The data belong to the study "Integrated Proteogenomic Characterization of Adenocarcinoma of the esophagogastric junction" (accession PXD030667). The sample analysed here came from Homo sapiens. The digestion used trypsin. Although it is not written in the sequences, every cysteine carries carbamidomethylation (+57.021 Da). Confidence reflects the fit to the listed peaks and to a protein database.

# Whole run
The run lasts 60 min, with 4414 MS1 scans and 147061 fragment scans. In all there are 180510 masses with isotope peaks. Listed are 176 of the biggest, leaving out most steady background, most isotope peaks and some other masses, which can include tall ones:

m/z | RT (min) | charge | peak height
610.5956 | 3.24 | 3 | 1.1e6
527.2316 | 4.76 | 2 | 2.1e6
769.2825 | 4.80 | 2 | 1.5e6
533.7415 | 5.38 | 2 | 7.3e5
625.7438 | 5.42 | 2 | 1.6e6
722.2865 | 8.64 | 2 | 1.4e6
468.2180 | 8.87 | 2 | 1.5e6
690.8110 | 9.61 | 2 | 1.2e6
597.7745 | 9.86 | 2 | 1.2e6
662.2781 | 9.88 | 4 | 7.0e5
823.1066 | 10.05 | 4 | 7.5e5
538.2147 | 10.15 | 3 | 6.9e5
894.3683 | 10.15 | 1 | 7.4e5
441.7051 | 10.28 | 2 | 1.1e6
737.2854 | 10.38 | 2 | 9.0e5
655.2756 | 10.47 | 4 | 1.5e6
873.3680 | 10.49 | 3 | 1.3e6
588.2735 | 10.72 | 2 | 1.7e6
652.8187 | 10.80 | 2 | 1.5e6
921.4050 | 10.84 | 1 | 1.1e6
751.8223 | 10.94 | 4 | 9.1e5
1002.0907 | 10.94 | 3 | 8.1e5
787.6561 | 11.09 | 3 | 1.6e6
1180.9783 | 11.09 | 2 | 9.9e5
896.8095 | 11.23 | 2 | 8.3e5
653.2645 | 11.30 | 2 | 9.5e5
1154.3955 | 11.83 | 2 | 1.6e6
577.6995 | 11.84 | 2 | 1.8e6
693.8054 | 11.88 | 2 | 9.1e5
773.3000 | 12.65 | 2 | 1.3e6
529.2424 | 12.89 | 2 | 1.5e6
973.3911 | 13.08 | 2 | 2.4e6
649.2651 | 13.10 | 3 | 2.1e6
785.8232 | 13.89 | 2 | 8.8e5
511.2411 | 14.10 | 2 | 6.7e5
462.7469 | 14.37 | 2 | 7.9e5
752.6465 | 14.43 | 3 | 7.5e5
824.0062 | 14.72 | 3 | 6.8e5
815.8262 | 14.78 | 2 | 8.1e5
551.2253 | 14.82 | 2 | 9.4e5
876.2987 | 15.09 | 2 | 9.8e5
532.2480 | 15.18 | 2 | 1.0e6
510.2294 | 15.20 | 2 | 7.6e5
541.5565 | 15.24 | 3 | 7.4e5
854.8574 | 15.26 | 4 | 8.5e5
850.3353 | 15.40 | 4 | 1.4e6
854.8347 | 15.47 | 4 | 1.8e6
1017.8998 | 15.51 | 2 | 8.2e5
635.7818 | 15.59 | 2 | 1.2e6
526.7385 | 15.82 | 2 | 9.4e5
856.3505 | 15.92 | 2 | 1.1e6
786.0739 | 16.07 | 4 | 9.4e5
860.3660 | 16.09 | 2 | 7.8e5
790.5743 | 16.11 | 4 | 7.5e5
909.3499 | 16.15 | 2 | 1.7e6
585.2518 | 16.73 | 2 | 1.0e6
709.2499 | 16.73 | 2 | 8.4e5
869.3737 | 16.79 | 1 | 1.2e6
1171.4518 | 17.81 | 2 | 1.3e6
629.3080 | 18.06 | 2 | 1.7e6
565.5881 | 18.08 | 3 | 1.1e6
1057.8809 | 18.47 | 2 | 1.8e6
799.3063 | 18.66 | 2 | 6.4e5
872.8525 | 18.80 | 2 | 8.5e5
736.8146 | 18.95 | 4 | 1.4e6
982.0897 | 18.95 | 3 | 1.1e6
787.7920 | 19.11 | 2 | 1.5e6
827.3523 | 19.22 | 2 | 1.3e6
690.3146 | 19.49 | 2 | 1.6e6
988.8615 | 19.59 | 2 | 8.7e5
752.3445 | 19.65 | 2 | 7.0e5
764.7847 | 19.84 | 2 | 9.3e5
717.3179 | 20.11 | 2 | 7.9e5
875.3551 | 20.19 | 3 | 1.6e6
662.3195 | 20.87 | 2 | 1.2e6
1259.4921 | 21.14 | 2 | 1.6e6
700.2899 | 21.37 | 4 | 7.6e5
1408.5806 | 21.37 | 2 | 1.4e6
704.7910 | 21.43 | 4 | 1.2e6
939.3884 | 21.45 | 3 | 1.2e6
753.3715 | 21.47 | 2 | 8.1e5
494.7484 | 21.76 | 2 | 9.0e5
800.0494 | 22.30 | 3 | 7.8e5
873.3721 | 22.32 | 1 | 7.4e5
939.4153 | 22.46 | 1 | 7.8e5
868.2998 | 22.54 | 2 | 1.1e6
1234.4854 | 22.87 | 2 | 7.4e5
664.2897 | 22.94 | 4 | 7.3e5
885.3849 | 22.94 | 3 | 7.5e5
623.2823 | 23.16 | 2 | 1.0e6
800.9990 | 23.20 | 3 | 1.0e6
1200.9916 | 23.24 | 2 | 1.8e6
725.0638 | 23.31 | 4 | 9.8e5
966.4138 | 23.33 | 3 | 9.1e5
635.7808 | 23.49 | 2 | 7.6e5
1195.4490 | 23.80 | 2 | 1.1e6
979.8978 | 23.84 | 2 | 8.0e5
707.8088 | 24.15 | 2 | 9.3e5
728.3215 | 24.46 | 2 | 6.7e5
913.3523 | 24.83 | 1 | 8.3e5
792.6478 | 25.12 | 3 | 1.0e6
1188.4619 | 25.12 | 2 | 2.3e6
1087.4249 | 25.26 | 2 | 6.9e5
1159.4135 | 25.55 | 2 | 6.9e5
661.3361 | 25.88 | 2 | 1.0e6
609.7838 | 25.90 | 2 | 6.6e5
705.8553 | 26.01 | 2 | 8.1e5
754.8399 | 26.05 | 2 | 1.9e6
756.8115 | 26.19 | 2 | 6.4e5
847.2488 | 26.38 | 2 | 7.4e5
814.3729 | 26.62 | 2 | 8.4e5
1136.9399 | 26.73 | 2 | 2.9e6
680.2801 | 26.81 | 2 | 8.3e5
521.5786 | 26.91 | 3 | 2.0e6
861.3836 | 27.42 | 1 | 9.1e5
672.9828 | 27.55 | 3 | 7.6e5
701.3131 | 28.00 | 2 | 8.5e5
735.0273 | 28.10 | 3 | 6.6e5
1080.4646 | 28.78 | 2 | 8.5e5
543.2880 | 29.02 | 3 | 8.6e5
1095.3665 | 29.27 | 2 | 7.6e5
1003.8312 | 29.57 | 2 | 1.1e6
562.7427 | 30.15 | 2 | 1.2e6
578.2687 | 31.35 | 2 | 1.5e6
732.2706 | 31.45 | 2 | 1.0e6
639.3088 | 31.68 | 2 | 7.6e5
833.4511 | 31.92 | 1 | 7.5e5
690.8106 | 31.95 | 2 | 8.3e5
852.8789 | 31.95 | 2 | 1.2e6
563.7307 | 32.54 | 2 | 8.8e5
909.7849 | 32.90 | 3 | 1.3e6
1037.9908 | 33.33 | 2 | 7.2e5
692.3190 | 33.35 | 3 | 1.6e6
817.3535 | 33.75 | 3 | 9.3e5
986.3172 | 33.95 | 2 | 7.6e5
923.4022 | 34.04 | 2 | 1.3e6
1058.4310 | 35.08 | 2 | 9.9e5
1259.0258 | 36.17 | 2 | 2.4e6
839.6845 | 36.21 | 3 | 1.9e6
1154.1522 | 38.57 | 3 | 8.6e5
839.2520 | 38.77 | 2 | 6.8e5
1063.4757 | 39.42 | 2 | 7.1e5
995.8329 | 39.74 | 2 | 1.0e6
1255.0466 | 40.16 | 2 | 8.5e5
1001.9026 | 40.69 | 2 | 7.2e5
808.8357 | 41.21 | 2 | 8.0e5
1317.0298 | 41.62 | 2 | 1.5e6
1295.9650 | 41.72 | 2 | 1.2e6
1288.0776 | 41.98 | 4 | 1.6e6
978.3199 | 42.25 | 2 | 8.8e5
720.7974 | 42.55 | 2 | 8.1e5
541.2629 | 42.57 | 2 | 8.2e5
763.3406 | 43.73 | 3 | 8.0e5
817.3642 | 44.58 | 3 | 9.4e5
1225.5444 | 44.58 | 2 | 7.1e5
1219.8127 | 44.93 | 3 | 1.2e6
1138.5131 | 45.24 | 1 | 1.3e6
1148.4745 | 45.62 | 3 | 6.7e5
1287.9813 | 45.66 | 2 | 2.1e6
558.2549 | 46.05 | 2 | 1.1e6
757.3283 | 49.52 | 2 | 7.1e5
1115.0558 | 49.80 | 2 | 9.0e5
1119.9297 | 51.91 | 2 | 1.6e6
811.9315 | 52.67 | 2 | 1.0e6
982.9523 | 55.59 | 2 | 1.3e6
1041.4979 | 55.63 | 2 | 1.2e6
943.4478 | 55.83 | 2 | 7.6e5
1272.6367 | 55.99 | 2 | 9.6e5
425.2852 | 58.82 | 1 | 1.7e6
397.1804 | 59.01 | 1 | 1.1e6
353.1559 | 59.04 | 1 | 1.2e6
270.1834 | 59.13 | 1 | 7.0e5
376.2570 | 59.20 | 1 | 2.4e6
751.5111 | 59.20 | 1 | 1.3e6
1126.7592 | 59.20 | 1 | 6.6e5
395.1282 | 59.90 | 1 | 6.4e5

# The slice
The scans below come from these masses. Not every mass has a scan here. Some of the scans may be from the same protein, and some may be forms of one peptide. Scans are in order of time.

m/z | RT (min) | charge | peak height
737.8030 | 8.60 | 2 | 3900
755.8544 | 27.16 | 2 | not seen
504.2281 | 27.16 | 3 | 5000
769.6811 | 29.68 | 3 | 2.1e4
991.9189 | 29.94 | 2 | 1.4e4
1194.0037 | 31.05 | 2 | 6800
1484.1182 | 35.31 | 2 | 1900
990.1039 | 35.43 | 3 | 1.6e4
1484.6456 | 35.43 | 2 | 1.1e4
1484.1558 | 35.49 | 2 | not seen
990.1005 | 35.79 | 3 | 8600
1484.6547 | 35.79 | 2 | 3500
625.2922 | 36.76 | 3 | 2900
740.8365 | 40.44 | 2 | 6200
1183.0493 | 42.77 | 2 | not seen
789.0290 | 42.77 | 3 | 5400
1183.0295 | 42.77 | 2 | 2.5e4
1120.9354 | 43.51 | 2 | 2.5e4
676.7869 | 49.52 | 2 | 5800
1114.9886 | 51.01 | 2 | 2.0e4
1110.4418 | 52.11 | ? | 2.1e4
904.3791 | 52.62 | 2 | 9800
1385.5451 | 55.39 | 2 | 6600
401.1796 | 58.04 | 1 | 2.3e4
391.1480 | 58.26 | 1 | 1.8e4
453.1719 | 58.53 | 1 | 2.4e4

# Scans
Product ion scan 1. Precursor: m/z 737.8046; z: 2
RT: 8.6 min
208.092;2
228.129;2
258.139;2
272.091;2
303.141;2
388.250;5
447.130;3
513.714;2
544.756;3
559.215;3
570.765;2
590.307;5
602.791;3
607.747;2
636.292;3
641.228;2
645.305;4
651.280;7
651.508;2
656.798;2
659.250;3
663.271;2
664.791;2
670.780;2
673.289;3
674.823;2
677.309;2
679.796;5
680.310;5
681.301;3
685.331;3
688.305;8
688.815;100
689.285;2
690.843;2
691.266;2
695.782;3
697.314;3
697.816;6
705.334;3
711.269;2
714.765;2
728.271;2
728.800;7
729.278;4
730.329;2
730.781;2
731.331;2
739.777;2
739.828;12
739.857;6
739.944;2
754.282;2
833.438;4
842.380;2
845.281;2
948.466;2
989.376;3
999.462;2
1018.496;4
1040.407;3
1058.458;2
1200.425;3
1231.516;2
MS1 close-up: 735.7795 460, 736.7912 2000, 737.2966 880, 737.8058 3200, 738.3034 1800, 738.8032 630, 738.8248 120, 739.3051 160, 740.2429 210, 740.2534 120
Candidate peptides: {"SSNAS[Phospho]DKDSDLQK": "leaning, 80%", "S[Phospho]SNASDKDSDLQK": "doubtful, 10%", "SS[Phospho]NASDKDSDLQK": "doubtful, 5%"}
Localization is not certain.
Peaks accounted for under the best match: 258.14 [y2-NH3]; 272.09 [b3-NH3]; 388.25 [y3]; 544.76 [y10-H3PO4++]; 590.31 [y5]; 645.31 [y12-H3PO4++]; 688.31 [y6-NH3]; 688.82 [precursor-H3PO4++]; 705.33 [y6]; 728.80 [precursor-H2O++]; 729.28 [precursor-NH3++]; 833.44 [y7]; 948.47 [y8]; 989.38 [b10-H3PO4]; 1200.43 [b11]

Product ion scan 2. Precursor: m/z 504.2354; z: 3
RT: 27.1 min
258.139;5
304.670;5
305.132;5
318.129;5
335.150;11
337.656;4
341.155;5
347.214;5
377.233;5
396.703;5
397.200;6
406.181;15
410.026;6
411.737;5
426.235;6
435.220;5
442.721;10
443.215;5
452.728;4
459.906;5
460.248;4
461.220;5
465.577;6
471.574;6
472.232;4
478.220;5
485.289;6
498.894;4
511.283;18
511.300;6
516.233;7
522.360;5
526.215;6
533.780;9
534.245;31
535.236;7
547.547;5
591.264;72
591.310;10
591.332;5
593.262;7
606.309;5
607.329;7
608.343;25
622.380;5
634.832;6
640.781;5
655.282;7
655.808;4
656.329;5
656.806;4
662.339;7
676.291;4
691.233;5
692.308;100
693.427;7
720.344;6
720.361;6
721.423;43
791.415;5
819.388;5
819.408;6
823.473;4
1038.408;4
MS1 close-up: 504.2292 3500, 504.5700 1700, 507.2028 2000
Candidate peptides: {"AEKLS[Phospho]PLTGQACR": "confident, 99%"}
Peaks accounted for: 304.67 [b6-H3PO4++]; 305.13 [b5++]; 335.15 [y2]; 337.66 [y6-H2O++]; 406.18 [y3]; 411.74 [b8-H3PO4++]; 442.72 [y8-H2O++]; 443.22 [y8-NH3++]; 471.57 [precursor-H3PO4+++]; 511.28 [b5-H3PO4]; 516.23 [y4-H2O]; 526.22 [y9-H2O++]; 534.25 [y4]; 535.24 [y9++]; 591.26 [y5]; 608.34 [b6-H3PO4]; 655.81 [y11++]; 692.31 [y6]; 720.34 [y12++]; 721.42 [b7-H3PO4]; 819.41 [b7]

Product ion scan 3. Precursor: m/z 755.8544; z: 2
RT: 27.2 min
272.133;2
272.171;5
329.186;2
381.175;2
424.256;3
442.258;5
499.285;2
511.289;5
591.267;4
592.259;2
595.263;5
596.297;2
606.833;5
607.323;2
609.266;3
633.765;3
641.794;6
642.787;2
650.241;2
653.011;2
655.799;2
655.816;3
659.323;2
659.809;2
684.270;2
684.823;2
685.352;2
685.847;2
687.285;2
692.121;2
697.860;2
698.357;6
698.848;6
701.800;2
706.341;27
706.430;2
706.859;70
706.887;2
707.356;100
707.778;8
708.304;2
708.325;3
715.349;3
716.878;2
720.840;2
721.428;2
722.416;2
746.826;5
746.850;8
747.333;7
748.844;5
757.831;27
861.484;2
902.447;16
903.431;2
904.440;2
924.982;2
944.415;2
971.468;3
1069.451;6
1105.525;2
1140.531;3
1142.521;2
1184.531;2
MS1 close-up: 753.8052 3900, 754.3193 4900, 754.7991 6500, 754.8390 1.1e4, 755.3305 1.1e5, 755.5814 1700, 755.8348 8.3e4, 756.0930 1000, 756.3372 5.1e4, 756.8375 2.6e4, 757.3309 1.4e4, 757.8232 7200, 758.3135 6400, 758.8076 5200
Candidate peptides: {"AEKLS[Phospho]PLTGQACR": "confident, 99%"}
Peaks accounted for: 329.19 [b3]; 424.26 [b4-H2O]; 442.26 [b4]; 511.29 [b5-H3PO4]; 591.27 [y5]; 606.83 [y11-H3PO4++]; 609.27 [b5]; 655.82 [y11++]; 706.86 [precursor-H3PO4++]; 707.36 [precursor-H3PO4++ M+1]; 721.43 [b7-H3PO4]; 746.85 [precursor-H2O++]; 747.33 [precursor-NH3++]; 902.45 [y8]; 903.43 [b8-NH3]; 971.47 [y9-H3PO4]; 1069.45 [y9]; 1105.53 [b10]

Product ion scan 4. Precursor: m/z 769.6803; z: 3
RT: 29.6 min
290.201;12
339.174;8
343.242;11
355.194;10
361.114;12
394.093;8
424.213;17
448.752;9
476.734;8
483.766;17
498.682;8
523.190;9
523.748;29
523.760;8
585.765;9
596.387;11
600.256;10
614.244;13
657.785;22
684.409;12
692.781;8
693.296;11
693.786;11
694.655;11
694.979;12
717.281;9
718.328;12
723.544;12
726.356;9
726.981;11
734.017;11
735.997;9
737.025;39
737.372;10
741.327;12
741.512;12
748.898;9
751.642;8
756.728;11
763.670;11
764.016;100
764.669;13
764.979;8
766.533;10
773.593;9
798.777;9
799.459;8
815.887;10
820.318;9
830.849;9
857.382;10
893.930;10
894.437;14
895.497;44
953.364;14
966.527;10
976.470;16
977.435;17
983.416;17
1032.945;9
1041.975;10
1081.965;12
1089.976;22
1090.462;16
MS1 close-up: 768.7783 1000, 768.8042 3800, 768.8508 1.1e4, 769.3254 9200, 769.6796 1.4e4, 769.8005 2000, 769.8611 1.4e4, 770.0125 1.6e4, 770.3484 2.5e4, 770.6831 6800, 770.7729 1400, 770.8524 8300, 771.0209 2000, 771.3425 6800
Candidate peptides: {"KPES[Phospho]PYGNLCDAPDSPRPVK": "fairly confident, 85%"}
Peaks accounted for: 355.19 [b3]; 424.21 [b4-H3PO4]; 483.77 [y9++]; 596.39 [y5]; 657.79 [b12-H3PO4++]; 726.36 [y13-NH3++]; 726.98 [y19+++]; 737.03 [precursor-H3PO4+++]; 763.67 [precursor-H2O+++]; 764.02 [precursor-NH3+++]; 895.50 [y8]; 953.36 [b8]; 966.53 [y9]; 1032.95 [y18-NH3++]; 1089.98 [y19++]

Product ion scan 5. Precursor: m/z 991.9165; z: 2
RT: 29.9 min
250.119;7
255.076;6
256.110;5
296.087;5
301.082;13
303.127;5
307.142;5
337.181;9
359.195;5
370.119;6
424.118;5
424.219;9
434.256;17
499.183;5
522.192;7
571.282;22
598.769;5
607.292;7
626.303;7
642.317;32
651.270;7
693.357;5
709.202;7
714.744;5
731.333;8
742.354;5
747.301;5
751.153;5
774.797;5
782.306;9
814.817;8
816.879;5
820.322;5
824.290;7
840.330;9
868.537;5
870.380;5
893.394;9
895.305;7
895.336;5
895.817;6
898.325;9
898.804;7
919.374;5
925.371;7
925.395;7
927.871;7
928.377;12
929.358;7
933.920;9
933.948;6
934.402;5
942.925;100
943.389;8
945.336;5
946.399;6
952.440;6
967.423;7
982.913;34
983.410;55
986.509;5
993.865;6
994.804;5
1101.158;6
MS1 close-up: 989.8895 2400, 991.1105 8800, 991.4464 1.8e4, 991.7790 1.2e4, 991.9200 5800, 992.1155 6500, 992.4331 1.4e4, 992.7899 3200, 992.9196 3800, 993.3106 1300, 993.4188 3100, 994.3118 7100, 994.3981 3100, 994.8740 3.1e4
Candidate peptides: {"KPES[Phospho]PYGNLCDAPDSPR": "tentative, 55%", "KPESPY[Phospho]GNLCDAPDSPR": "doubtful, 5%"}
Localization is not certain.
Peaks accounted for under the best match: 337.18 [b3-H2O]; 359.20 [y3]; 424.22 [b4-H3PO4]; 522.19 [b4]; 571.28 [y5]; 642.32 [y6]; 731.33 [y13++]; 782.31 [b6]; 814.82 [y14++]; 927.87 [y16++]; 928.38 [y16++ M+1]; 942.93 [precursor-H3PO4++]; 982.91 [precursor-H2O++]; 983.41 [precursor-NH3++]

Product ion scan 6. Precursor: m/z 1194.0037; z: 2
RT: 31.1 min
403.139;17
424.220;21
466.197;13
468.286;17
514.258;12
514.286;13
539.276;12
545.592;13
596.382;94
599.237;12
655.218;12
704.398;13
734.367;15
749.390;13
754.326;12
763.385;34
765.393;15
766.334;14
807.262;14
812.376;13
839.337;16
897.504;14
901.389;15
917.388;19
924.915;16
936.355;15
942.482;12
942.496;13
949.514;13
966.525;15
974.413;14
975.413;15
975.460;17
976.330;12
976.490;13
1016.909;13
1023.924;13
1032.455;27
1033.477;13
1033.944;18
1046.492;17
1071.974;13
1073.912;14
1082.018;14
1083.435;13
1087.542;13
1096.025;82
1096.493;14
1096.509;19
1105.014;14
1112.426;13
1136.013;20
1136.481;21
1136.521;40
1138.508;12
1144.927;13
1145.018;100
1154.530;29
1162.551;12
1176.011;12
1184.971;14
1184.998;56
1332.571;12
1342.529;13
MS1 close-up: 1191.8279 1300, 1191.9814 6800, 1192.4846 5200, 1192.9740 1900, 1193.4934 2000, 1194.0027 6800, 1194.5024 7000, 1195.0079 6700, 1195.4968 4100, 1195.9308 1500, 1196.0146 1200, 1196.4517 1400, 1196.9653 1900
Relative to scan 4, this peptide measures about 79.97 Da heavier. The peaks in common include that scan's y5. Moved by the same mass: scan 4's y8 to 975.46, y9 to 1046.49.
Candidate peptides: {"KPESPY[Phospho]GNLCDAPDS[Phospho]PRPVK": "leaning, 65%", "KPES[Phospho]PYGNLCDAPDS[Phospho]PRPVK": "doubtful, 25%"}
Localization is not certain.
Peaks accounted for under the best match: 424.22 [b4-H2O]; 539.28 [b5]; 596.38 [y5]; 763.39 [y6]; 766.33 [y13-NH3++]; 839.34 [b7]; 936.36 [b8-NH3]; 975.46 [y8]; 1016.91 [y17++]; 1032.46 [y18-H3PO4++]; 1046.49 [y9]; 1071.97 [b19-H3PO4++]; 1112.43 [b19-NH3++]; 1145.02 [precursor-H3PO4++]; 1185.00 [precursor-H2O++]

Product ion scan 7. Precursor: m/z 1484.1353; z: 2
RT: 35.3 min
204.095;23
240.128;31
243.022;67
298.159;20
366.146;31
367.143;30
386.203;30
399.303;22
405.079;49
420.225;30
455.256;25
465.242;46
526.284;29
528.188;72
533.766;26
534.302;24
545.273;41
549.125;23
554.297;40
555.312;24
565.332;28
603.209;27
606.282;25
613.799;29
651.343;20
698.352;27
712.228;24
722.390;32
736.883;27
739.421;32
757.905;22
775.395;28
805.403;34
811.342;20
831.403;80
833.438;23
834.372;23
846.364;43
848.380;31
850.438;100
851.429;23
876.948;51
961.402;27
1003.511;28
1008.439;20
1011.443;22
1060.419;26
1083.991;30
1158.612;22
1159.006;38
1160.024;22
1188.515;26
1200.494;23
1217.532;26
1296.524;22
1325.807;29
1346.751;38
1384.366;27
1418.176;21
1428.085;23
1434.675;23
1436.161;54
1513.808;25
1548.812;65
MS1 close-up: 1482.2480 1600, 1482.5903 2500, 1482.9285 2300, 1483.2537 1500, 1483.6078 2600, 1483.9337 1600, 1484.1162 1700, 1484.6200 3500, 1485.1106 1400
Candidate peptides: {"GSLQPAPAQPPGDPAAQASVS[Phospho]NGEDAGGGAGR": "tentative, 40%", "GSLQPAPAQPPGDPAAQAS[Phospho]VSNGEDAGGGAGR": "doubtful, 20%"}
Localization is not certain.
Peaks accounted for under the best match: 386.20 [b4]; 465.24 [b5-H2O]; 545.27 [y7]; 554.30 [b6]; 651.34 [b7]; 722.39 [b8]; 846.36 [y10]; 850.44 [b9]; 1159.01 [y25++]

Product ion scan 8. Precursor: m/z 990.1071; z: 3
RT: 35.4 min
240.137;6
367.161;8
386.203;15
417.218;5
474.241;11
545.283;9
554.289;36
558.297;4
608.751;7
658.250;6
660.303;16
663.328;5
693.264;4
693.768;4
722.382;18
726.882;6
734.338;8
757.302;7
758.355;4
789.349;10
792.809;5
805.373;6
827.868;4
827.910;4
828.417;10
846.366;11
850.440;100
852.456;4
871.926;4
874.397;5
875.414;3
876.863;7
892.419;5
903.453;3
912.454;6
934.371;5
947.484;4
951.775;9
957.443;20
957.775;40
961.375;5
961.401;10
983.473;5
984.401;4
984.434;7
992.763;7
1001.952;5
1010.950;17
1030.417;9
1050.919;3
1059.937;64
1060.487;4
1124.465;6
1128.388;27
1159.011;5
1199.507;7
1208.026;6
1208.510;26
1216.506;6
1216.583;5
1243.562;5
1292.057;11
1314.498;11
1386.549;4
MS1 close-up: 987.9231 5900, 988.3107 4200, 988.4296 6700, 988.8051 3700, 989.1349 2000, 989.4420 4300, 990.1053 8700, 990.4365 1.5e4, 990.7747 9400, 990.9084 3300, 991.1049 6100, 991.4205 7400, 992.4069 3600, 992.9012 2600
Candidate peptides: {"GSLQPAPAQPPGDPAAQAS[Phospho]VSN[Deamidated]GEDAGGGAGR": "fairly confident, 90%"}
Peaks accounted for: 240.14 [b3-H2O]; 367.16 [internal PPGD]; 386.20 [b4]; 417.22 [y5]; 474.24 [y6]; 545.28 [y7]; 554.29 [b6]; 608.75 [y14-H3PO4++]; 660.30 [y8]; 693.26 [y15++]; 693.77 [y15++ M+1]; 722.38 [b8]; 757.30 [y16++]; 789.35 [y9]; 792.81 [y17++]; 827.87 [y19-H3PO4++]; 846.37 [y10]; 850.44 [b9]; 876.86 [y19++]; 934.37 [y20++]; 947.48 [b10]; 957.44 [precursor-H3PO4+++]; 957.78 [precursor-H3PO4+++ M+1]; 961.40 [y11]; 984.43 [precursor-NH3+++]; 1010.95 [y23-H3PO4++]; 1030.42 [y12-H2O]; 1050.92 [y23-H2O++]; 1059.94 [y23++]; 1159.01 [y26-H3PO4++]; 1199.51 [y26-NH3++]; 1208.03 [y26++]; 1216.51 [y14-H3PO4]; 1216.58 [b13]; 1292.06 [y28++]; 1314.50 [y14]

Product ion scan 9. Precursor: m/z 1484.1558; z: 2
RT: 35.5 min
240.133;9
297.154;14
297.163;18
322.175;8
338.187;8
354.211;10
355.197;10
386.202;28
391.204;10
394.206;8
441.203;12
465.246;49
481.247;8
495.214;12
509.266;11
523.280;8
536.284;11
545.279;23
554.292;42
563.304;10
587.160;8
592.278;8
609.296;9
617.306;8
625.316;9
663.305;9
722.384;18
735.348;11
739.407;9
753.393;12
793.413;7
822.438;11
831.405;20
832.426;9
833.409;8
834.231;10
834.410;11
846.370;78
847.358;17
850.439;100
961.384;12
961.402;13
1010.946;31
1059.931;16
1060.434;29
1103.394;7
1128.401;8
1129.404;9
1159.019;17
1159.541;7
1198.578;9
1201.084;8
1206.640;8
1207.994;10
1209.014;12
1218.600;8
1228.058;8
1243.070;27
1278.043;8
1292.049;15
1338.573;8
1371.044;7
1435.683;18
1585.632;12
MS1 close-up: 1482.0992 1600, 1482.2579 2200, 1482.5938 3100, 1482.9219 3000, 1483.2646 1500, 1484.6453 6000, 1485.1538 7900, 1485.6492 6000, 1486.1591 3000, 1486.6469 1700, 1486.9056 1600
Candidate peptides: {"GSLQPAPAQPPGDPAAQASVS[Phospho]NGEDAGGGAGR": "doubtful, 30%", "GSLQPAPAQPPGDPAAQAS[Phospho]VSNGEDAGGGAGR": "doubtful, 30%"}
Localization is not certain.
Peaks accounted for under the best match: 240.13 [b3-H2O]; 297.15 [internal QPA]; 386.20 [b4]; 394.21 [internal QPAP]; 465.25 [b5-H2O]; 536.28 [b6-H2O]; 545.28 [y7]; 554.29 [b6]; 722.38 [b8]; 832.43 [b9-H2O]; 833.41 [b9-NH3]; 846.37 [y10]; 850.44 [b9]; 1198.58 [b13-H2O]

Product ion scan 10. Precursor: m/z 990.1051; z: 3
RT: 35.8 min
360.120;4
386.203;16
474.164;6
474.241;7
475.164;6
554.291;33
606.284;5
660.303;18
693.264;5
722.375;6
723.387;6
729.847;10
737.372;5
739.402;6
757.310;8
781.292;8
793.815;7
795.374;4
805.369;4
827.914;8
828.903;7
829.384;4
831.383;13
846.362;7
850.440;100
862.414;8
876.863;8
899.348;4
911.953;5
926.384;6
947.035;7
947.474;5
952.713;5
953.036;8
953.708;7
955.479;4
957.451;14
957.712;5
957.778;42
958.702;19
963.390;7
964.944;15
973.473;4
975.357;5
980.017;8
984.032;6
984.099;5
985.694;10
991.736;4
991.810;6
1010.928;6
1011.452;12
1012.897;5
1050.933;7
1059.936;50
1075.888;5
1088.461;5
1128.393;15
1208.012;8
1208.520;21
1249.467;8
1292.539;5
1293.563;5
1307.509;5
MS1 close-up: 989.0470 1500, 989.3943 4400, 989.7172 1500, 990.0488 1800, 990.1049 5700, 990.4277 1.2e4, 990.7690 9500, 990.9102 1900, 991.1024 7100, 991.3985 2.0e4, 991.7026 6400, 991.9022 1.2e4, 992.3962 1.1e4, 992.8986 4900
Same precursor as scan 8 and at about the same time. A modification may sit on another residue here, which would move the fragments between the two sites. The peaks in common include scan 8's b9, y6, y8, y10, y15++, y19++, y23++ and y26++.
Candidate peptides: {"GSLQPAPAQPPGDPAAQASVS[Phospho]N[Deamidated]GEDAGGGAGR": "fairly confident, 90%"}
Peaks accounted for: 386.20 [b4]; 474.24 [y6]; 554.29 [b6]; 660.30 [y8]; 693.26 [y15++]; 722.38 [b8]; 846.36 [y10]; 850.44 [b9]; 876.86 [y19++]; 957.45 [precursor-H3PO4+++]; 957.78 [precursor-H3PO4+++ M+1]; 984.10 [precursor-H2O+++]; 1050.93 [y23-H2O++]; 1059.94 [y23++]; 1128.39 [y12]; 1208.01 [y26++]; 1208.52 [y26++ M+1]

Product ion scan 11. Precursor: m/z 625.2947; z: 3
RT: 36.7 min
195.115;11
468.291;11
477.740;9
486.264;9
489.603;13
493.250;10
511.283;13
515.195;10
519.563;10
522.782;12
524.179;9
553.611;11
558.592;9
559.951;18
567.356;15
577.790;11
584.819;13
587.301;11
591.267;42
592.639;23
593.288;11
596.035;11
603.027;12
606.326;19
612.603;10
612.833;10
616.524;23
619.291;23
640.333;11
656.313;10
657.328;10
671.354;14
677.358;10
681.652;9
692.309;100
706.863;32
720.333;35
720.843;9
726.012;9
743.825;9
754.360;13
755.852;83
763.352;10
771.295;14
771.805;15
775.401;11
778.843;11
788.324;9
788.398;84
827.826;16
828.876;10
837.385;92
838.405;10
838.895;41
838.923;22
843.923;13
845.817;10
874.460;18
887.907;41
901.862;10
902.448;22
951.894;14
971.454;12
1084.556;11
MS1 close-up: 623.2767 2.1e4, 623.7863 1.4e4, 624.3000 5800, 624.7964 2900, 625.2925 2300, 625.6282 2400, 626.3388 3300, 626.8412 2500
Against scan 3, this peptide measures about 363.17 Da heavier. Recurring here: scan 3's y5 and y8. Shifted by that mass, divided by the ion's charge: that scan's y11++ to 837.39 (y14++ here).
Candidate peptides: {"VTYAEKLS[Phospho]PLTGQACR": "confident, 99%"}
Peaks accounted for: 486.26 [b9-H3PO4++]; 558.59 [y14+++]; 591.27 [y5]; 592.64 [precursor-H3PO4+++]; 619.29 [precursor-H2O+++]; 692.31 [y6]; 706.86 [y13-H3PO4++]; 720.33 [y12++]; 755.85 [y13++]; 788.40 [y14-H3PO4++]; 828.88 [y14-NH3++]; 837.39 [y14++]; 838.92 [y15-H3PO4++]; 874.46 [b8-H3PO4]; 887.91 [y15++]; 902.45 [y8]; 1084.56 [y10-H3PO4]

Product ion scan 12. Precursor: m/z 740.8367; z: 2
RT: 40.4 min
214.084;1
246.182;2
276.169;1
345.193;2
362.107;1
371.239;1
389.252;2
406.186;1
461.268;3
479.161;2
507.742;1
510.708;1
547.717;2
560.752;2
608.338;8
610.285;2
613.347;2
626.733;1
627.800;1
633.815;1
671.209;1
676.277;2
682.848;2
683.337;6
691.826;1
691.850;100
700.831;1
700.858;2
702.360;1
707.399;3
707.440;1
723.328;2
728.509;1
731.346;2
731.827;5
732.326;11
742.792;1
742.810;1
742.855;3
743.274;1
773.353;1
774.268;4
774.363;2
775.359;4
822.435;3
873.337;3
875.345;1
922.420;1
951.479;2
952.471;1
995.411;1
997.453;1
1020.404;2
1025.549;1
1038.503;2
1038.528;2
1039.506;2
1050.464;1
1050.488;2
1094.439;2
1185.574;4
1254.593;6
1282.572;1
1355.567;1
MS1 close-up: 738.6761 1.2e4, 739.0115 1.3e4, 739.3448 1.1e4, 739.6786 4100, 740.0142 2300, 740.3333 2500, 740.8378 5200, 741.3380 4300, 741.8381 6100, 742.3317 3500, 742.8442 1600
Candidate peptides: {"KS[Phospho]FSEDVFQSVK": "confident, 99%"}
Peaks accounted for: 246.18 [y2]; 345.19 [b3-H3PO4]; 461.27 [y4]; 510.71 [b8++]; 608.34 [y5]; 627.80 [y11-H3PO4++]; 691.85 [precursor-H3PO4++]; 707.40 [y6]; 731.83 [precursor-H2O++]; 732.33 [precursor-NH3++]; 774.27 [b6]; 775.36 [b7-H3PO4]; 822.44 [y7]; 873.34 [b7]; 922.42 [b8-H3PO4]; 951.48 [y8]; 1020.40 [b8]; 1038.50 [y9]; 1050.49 [b9-H3PO4]; 1185.57 [y10]; 1254.59 [y11-H3PO4]

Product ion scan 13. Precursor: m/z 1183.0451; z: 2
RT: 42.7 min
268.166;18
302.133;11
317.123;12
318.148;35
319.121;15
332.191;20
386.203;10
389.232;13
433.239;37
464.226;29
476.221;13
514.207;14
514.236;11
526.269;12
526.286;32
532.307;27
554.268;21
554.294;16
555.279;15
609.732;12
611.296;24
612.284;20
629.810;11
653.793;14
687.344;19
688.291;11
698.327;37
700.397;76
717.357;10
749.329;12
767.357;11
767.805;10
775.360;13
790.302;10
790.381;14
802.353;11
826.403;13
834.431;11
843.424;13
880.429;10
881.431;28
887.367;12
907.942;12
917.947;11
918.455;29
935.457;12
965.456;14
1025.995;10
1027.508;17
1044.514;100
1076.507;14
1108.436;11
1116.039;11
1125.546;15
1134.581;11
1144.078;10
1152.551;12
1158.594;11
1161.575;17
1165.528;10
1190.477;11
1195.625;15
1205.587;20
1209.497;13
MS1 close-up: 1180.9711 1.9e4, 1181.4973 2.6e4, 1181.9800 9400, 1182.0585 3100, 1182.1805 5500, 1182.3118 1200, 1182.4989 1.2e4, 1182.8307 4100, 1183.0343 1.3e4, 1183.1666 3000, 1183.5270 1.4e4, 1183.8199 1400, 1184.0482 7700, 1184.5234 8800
Candidate peptides: {"VSMVHGSS[Phospho]LETLPSCPAVTGQK": "leaning, 70%", "VSMVHGSSLET[Phospho]LPSCPAVTGQK": "doubtful, 15%", "VSMVHGS[Phospho]SLETLPSCPAVTGQK": "doubtful, 15%"}
Localization is not certain.
Peaks accounted for under the best match: 268.17 [internal PAV]; 318.15 [b3]; 332.19 [y3]; 386.20 [internal VTGQ]; 433.24 [y4]; 532.31 [y5]; 554.27 [b5]; 554.29 [internal PAVTGQ]; 611.30 [b6]; 698.33 [b7]; 700.40 [y7]; 767.36 [b8-H3PO4]; 880.43 [b9-H3PO4]; 917.95 [b18-H3PO4++]; 1044.51 [y10]; 1190.48 [b11-H2O]

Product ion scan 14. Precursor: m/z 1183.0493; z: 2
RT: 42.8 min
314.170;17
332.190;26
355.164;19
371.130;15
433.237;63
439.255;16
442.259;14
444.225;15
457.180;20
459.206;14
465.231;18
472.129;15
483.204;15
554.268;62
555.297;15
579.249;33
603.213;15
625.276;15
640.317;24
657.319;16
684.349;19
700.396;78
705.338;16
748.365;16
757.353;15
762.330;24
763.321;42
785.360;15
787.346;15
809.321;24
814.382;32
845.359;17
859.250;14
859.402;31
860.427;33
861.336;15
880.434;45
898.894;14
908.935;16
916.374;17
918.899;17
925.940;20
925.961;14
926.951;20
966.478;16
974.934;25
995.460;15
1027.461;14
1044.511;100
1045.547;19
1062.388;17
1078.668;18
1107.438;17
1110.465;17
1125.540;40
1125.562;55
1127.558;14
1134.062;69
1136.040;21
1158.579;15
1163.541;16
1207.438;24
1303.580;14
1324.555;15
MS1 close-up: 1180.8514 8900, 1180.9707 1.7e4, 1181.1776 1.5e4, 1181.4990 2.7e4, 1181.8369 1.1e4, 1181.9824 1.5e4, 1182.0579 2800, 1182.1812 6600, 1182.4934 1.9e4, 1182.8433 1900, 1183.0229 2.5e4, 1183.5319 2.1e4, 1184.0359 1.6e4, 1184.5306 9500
Candidate peptides: {"VSMVHGSSLET[Phospho]LPSCPAVTGQK": "tentative, 50%", "VSMVHGS[Phospho]SLETLPSCPAVTGQK": "doubtful, 20%", "VSMVHGSS[Phospho]LETLPSCPAVTGQK": "doubtful, 20%"}
Localization is not certain.
Peaks accounted for under the best match: 332.19 [y3]; 433.24 [y4]; 554.27 [b5]; 700.40 [y7]; 785.36 [b8]; 860.43 [y8]; 880.43 [b9-H2O]; 925.96 [y18-H3PO4++]; 974.93 [y18++]; 1027.46 [b10]; 1044.51 [y10]; 1134.06 [precursor-H3PO4++]; 1303.58 [b12-H2O]

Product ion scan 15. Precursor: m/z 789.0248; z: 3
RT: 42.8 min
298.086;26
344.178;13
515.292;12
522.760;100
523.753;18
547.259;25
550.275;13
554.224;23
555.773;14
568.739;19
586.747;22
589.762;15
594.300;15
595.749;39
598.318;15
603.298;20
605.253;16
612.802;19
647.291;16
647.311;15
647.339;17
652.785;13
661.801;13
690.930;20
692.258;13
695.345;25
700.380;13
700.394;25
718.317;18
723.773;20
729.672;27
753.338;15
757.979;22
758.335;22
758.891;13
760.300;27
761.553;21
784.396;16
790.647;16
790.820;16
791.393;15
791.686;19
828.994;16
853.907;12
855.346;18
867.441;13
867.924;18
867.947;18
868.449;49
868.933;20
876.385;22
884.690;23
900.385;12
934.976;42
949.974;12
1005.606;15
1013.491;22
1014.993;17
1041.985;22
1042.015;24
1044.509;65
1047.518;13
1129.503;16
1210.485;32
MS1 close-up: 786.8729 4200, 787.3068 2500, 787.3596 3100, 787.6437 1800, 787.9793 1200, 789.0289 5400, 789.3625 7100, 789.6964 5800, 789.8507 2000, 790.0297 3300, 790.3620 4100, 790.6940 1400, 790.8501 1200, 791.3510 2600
Candidate peptides: {"VSMVHGSS[Phospho]LETLPSCPAVTGQK": "doubtful, 20%", "VSMVHGS[Phospho]SLETLPSCPAVTGQK": "doubtful, 15%", "VS[Phospho]MVHGSSLETLPSCPAVTGQK": "doubtful, 15%", "VSMVHGSSLET[Phospho]LPSCPAVTGQK": "doubtful, 5%"}
Localization is not certain.
Peaks accounted for under the best match: 344.18 [internal LET]; 522.76 [y10++]; 554.22 [b10++]; 555.77 [b11-H3PO4++]; 595.75 [b11-H2O++]; 700.39 [y7]; 753.34 [b14++]; 1044.51 [y10]

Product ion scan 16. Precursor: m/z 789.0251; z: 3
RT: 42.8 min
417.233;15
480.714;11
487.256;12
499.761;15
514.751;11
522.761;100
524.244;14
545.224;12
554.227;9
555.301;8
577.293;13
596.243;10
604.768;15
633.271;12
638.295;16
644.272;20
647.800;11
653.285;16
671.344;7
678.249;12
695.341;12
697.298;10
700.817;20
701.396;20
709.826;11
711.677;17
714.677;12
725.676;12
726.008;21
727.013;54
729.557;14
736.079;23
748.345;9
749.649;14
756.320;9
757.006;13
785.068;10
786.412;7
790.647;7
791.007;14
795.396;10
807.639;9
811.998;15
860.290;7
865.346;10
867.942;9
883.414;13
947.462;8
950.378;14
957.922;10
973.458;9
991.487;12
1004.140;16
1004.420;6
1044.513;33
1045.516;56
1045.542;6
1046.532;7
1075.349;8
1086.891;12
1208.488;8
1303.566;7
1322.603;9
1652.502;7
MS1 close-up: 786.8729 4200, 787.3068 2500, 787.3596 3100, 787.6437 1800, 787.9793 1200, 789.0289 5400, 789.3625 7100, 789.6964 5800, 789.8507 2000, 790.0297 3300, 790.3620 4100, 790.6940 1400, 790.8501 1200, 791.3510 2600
Candidate peptides: {"VSMVHGSS[Phospho]LETLPSCPAVTGQK": "doubtful, 25%", "VSMVHGS[Phospho]SLETLPSCPAVTGQK": "doubtful, 20%", "VS[Phospho]MVHGSSLETLPSCPAVTGQK": "doubtful, 15%"}
Localization is not certain.
Peaks accounted for under the best match: 522.76 [y10++]; 545.22 [b10-H2O++]; 554.23 [b10++]; 700.82 [b13-H2O++]; 709.83 [b13++]; 947.46 [y9]; 957.92 [b18-H2O++]; 1044.51 [y10]; 1208.49 [b11]; 1303.57 [b12-H2O]

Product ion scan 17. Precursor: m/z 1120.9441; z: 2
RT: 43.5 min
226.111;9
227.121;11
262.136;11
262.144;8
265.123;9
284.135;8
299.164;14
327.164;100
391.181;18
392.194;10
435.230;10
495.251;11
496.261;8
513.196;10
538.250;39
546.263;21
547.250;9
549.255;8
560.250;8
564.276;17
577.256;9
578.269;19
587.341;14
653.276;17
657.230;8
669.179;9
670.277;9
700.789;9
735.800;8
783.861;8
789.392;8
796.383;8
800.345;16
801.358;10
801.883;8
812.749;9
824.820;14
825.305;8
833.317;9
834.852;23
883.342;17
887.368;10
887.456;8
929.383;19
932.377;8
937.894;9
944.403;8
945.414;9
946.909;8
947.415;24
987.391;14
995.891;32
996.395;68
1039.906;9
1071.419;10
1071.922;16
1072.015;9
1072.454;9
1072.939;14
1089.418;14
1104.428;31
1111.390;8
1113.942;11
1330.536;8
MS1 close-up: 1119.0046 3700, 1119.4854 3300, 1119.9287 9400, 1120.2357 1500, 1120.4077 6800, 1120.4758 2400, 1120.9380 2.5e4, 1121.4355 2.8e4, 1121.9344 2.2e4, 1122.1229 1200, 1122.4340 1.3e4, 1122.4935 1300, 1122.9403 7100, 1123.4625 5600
Candidate peptides: {"SYPQTPAS[Phospho]PQCGSFDFEDK": "leaning, 65%", "SYPQT[Phospho]PASPQCGSFDFEDK": "doubtful, 35%"}
Localization is not certain.
Peaks accounted for under the best match: 262.14 [y2]; 327.16 [internal PQT]; 391.18 [y3]; 495.25 [internal PQTPA]; 538.25 [y4]; 577.26 [b5]; 653.28 [y5]; 800.35 [y6]; 883.34 [y15++]; 887.37 [y7]; 944.40 [y8]; 945.41 [y8 M+1]; 946.91 [y17-H3PO4++]; 987.39 [y17-NH3++]; 995.89 [y17++]; 996.40 [y17++ M+1]; 1104.43 [y9]

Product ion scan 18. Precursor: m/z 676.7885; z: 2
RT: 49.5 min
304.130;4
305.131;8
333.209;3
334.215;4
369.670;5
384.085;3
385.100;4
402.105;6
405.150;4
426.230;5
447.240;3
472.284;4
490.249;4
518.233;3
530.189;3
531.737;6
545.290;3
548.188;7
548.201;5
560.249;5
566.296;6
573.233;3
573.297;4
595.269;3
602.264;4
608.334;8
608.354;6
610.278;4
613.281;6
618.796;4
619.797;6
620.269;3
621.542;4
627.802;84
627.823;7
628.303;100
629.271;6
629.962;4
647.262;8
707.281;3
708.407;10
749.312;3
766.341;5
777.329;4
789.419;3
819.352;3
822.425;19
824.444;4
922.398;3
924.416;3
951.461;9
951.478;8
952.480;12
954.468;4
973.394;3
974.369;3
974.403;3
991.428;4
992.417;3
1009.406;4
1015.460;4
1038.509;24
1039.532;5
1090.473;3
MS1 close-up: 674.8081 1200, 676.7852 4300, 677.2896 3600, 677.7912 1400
Against scan 12, this peptide measures about 128.10 Da lighter. Shared peaks include scan 12's y5, y7, y8 and y9.
Candidate peptides: {"S[Phospho]FSEDVFQSVK": "confident, 99%"}
Peaks accounted for: 304.13 [b3-H3PO4]; 333.21 [y3]; 402.11 [b3]; 548.20 [b5-H3PO4]; 608.33 [y5]; 627.80 [precursor-H3PO4++]; 628.30 [precursor-H3PO4++ M+1]; 647.26 [b6-H3PO4]; 822.43 [y7]; 922.40 [b8-H3PO4]; 951.48 [y8]; 1009.41 [b9-H3PO4]; 1038.51 [y9]

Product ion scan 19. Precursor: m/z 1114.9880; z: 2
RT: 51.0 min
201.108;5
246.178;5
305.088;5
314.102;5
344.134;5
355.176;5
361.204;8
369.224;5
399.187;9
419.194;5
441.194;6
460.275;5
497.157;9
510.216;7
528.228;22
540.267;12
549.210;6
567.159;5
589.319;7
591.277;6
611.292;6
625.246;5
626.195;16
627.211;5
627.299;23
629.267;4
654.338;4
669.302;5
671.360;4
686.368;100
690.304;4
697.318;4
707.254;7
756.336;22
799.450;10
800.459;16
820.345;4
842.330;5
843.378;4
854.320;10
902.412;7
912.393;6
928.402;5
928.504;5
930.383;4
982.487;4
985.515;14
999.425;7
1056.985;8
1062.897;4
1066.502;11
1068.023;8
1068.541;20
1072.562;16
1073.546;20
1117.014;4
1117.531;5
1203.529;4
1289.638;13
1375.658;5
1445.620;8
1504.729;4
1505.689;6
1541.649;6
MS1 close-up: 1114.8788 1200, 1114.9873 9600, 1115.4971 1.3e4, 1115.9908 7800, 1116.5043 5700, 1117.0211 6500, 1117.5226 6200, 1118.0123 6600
Candidate peptides: {"S[Phospho]LSEEVESSESGELPEVDVK": "leaning, 70%", "SLS[Phospho]EEVESSESGELPEVDVK": "doubtful, 30%"}
Localization is not certain.
Peaks accounted for under the best match: 246.18 [y2]; 361.20 [y3]; 399.19 [b4-H3PO4]; 441.19 [internal PEVD]; 460.28 [y4]; 497.16 [b4]; 528.23 [b5-H3PO4]; 540.27 [internal PEVDV]; 589.32 [y5]; 626.20 [b5]; 627.30 [b6-H3PO4]; 686.37 [y6]; 707.25 [b6-H2O]; 756.34 [b7-H3PO4]; 799.45 [y7]; 843.38 [b8-H3PO4]; 854.32 [b7]; 928.50 [y8]; 985.52 [y9]; 1072.56 [y10]; 1375.66 [y13]; 1445.62 [b14-H3PO4]; 1504.73 [y14]

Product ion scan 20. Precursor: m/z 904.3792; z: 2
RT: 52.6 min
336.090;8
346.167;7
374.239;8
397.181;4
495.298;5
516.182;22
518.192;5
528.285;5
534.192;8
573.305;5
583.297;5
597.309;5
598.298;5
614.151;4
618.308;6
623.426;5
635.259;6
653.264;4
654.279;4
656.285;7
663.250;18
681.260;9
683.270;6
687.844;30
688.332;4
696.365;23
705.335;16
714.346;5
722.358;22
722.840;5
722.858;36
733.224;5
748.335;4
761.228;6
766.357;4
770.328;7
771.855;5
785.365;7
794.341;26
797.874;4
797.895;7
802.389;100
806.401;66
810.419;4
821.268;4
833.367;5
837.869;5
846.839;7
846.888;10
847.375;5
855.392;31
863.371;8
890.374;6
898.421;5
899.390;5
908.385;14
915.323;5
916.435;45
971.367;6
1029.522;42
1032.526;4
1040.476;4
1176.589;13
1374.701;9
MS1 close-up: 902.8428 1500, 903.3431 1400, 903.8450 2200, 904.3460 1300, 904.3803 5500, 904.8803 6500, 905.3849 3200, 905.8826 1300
Candidate peptides: {"S[Phospho]VS[Phospho]PTFLNPSDENLK": "confident, 99%"}
Peaks accounted for: 336.09 [b3-H3PO4]; 374.24 [y3]; 534.19 [b5-H3PO4]; 573.31 [internal PTFLN]; 614.15 [b5-H2O]; 618.31 [y5]; 656.29 [internal PSDENL]; 681.26 [b6-H3PO4]; 687.84 [y12++]; 705.34 [y6]; 722.36 [y13-H3PO4++]; 722.86 [y13-H3PO4++ M+1]; 761.23 [b6-H2O]; 785.37 [y7-NH3]; 794.34 [b7-H3PO4]; 802.39 [y7]; 855.39 [precursor-H3PO4++]; 898.42 [y8-H2O]; 908.39 [b8-H3PO4]; 916.44 [y8]; 1029.52 [y9]; 1176.59 [y10]; 1374.70 [y12]

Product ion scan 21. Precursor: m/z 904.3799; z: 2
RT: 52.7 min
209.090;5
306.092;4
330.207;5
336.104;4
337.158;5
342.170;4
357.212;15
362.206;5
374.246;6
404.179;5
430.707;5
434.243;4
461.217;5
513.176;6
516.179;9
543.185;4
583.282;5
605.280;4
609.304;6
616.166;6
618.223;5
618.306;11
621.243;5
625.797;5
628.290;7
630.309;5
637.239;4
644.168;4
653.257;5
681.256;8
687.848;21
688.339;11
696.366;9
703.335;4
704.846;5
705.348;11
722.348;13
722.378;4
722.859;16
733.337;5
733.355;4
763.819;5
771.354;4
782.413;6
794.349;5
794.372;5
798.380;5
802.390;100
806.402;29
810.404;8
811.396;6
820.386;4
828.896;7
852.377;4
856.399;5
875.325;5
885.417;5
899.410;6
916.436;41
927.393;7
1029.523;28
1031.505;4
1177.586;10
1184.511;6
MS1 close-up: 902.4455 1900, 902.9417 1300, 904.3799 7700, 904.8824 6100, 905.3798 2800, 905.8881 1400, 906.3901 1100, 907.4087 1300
Same precursor as scan 20 and at about the same time. Recurring here: that scan's y3, y5, y6, y7, y8, y9 and y12++.
Candidate peptides: {"S[Phospho]VS[Phospho]PTFLNPSDENLK": "confident, 98%"}
Peaks accounted for: 357.21 [y3-NH3]; 362.21 [internal TFL]; 374.25 [y3]; 513.18 [internal S[Phospho]PTF]; 618.31 [y5]; 630.31 [y11-H2O++]; 681.26 [b6-H3PO4]; 687.85 [y12++]; 705.35 [y6]; 722.35 [y13-H3PO4++]; 771.35 [y13++]; 794.35 [b7-H3PO4]; 802.39 [y7]; 899.41 [y8-NH3]; 916.44 [y8]; 1029.52 [y9]

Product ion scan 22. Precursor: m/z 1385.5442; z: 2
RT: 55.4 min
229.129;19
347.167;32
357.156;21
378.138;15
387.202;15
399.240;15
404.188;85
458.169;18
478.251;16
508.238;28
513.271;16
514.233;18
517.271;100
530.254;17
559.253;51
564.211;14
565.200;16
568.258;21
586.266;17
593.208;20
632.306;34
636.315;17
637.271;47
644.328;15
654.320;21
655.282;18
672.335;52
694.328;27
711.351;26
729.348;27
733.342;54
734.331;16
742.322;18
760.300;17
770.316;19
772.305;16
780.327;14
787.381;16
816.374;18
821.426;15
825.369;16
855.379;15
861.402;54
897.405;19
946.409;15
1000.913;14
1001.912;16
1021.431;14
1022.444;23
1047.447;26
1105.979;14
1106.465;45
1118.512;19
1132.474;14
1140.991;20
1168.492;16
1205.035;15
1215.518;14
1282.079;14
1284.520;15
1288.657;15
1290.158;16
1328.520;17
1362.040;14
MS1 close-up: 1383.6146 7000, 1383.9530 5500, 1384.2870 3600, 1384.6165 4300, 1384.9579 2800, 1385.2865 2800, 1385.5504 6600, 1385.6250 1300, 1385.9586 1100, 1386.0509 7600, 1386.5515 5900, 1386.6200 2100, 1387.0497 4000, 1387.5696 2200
Candidate peptides: {"SSAFS[Phospho]PLGGCTPAECFCQTDIGGDR": "tentative, 45%", "S[Phospho]SAFSPLGGCTPAECFCQTDIGGDR": "tentative, 45%", "SS[Phospho]AFSPLGGCTPAECFCQTDIGGDR": "doubtful, 5%"}
Localization is not certain.
Peaks accounted for under the best match: 347.17 [y3]; 378.14 [internal S[Phospho]PL]; 404.19 [y4]; 458.17 [internal PAEC]; 517.27 [y5]; 559.25 [b6-H3PO4]; 586.27 [internal PLGGCT]; 632.31 [y6]; 672.34 [b7-H3PO4]; 729.35 [b8-H3PO4]; 733.34 [y7]; 770.32 [b7]; 861.40 [y8]; 946.41 [b10-H3PO4]; 1000.91 [y18++]; 1021.43 [y9]; 1047.45 [b11-H3PO4]; 1105.98 [y20++]; 1168.49 [y10]; 1328.52 [y11]

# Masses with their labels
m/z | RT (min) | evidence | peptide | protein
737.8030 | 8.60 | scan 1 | SSNAS[Phospho]DKDSDLQK (site uncertain) | AKAP11
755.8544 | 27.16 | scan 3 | AEKLS[Phospho]PLTGQACR | AKAP11
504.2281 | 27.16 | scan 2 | AEKLS[Phospho]PLTGQACR | AKAP11
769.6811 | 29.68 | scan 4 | KPES[Phospho]PYGNLCDAPDSPRPVK | AKAP11
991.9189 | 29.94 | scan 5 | KPES[Phospho]PYGNLCDAPDSPR (uncertain) | AKAP11, if the peptide is right
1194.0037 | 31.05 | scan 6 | KPESPY[Phospho]GNLCDAPDS[Phospho]PRPVK (site uncertain) | AKAP11
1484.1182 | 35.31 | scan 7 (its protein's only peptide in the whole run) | GSLQPAPAQPPGDPAAQASVS[Phospho]NGEDAGGGAGR (only a guess) | UBFD1, if the peptide is right (rests on one peptide)
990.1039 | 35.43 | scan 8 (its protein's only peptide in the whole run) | GSLQPAPAQPPGDPAAQAS[Phospho]VSN[Deamidated]GEDAGGGAGR | UBFD1 (rests on one peptide)
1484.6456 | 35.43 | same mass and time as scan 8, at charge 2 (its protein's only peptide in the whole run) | GSLQPAPAQPPGDPAAQAS[Phospho]VSN[Deamidated]GEDAGGGAGR | UBFD1 (rests on one peptide)
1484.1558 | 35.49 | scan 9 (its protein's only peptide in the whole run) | GSLQPAPAQPPGDPAAQASVS[Phospho]NGEDAGGGAGR (only a guess) | UBFD1, if the peptide is right (rests on one peptide)
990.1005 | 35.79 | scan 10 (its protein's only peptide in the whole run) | GSLQPAPAQPPGDPAAQASVS[Phospho]N[Deamidated]GEDAGGGAGR | UBFD1 (rests on one peptide)
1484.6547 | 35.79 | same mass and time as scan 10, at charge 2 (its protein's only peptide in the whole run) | GSLQPAPAQPPGDPAAQASVS[Phospho]N[Deamidated]GEDAGGGAGR | UBFD1 (rests on one peptide)
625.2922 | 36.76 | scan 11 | VTYAEKLS[Phospho]PLTGQACR | AKAP11
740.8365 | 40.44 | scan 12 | KS[Phospho]FSEDVFQSVK | AKAP11
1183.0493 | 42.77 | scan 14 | VSMVHGSSLET[Phospho]LPSCPAVTGQK (site uncertain) | AKAP11
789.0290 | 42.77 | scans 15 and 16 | VSMVHGSS[Phospho]LETLPSCPAVTGQK (only a guess) | AKAP11, if the peptide is right
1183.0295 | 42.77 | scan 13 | VSMVHGSS[Phospho]LETLPSCPAVTGQK (site uncertain) | AKAP11
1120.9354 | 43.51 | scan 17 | SYPQTPAS[Phospho]PQCGSFDFEDK (site uncertain) | AKAP11
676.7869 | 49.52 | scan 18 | S[Phospho]FSEDVFQSVK | AKAP11
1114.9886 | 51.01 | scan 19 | S[Phospho]LSEEVESSESGELPEVDVK (site uncertain) | AKAP11
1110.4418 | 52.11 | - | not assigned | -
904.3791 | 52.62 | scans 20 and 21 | S[Phospho]VS[Phospho]PTFLNPSDENLK | AKAP11
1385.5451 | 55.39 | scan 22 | SSAFS[Phospho]PLGGCTPAECFCQTDIGGDR (site uncertain) | AKAP11
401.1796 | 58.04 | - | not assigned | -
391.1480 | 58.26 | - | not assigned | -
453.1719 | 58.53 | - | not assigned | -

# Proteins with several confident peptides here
- Scans 1, 2, 3, 4, 6, 11, 12, 13, 14, 17, 18, 19, 20, 21 and 22: 11 peptides of A-kinase anchor protein 11 (AKAP11, Q9UKA4). These scans cover residues 17-28, 284-296, 419-438, 452-476, 666-684, 1012-1033, 1169-1188, 1240-1254 and 1573-1588 of its 1901 residues. Scans 5, 15 and 16 may belong here too.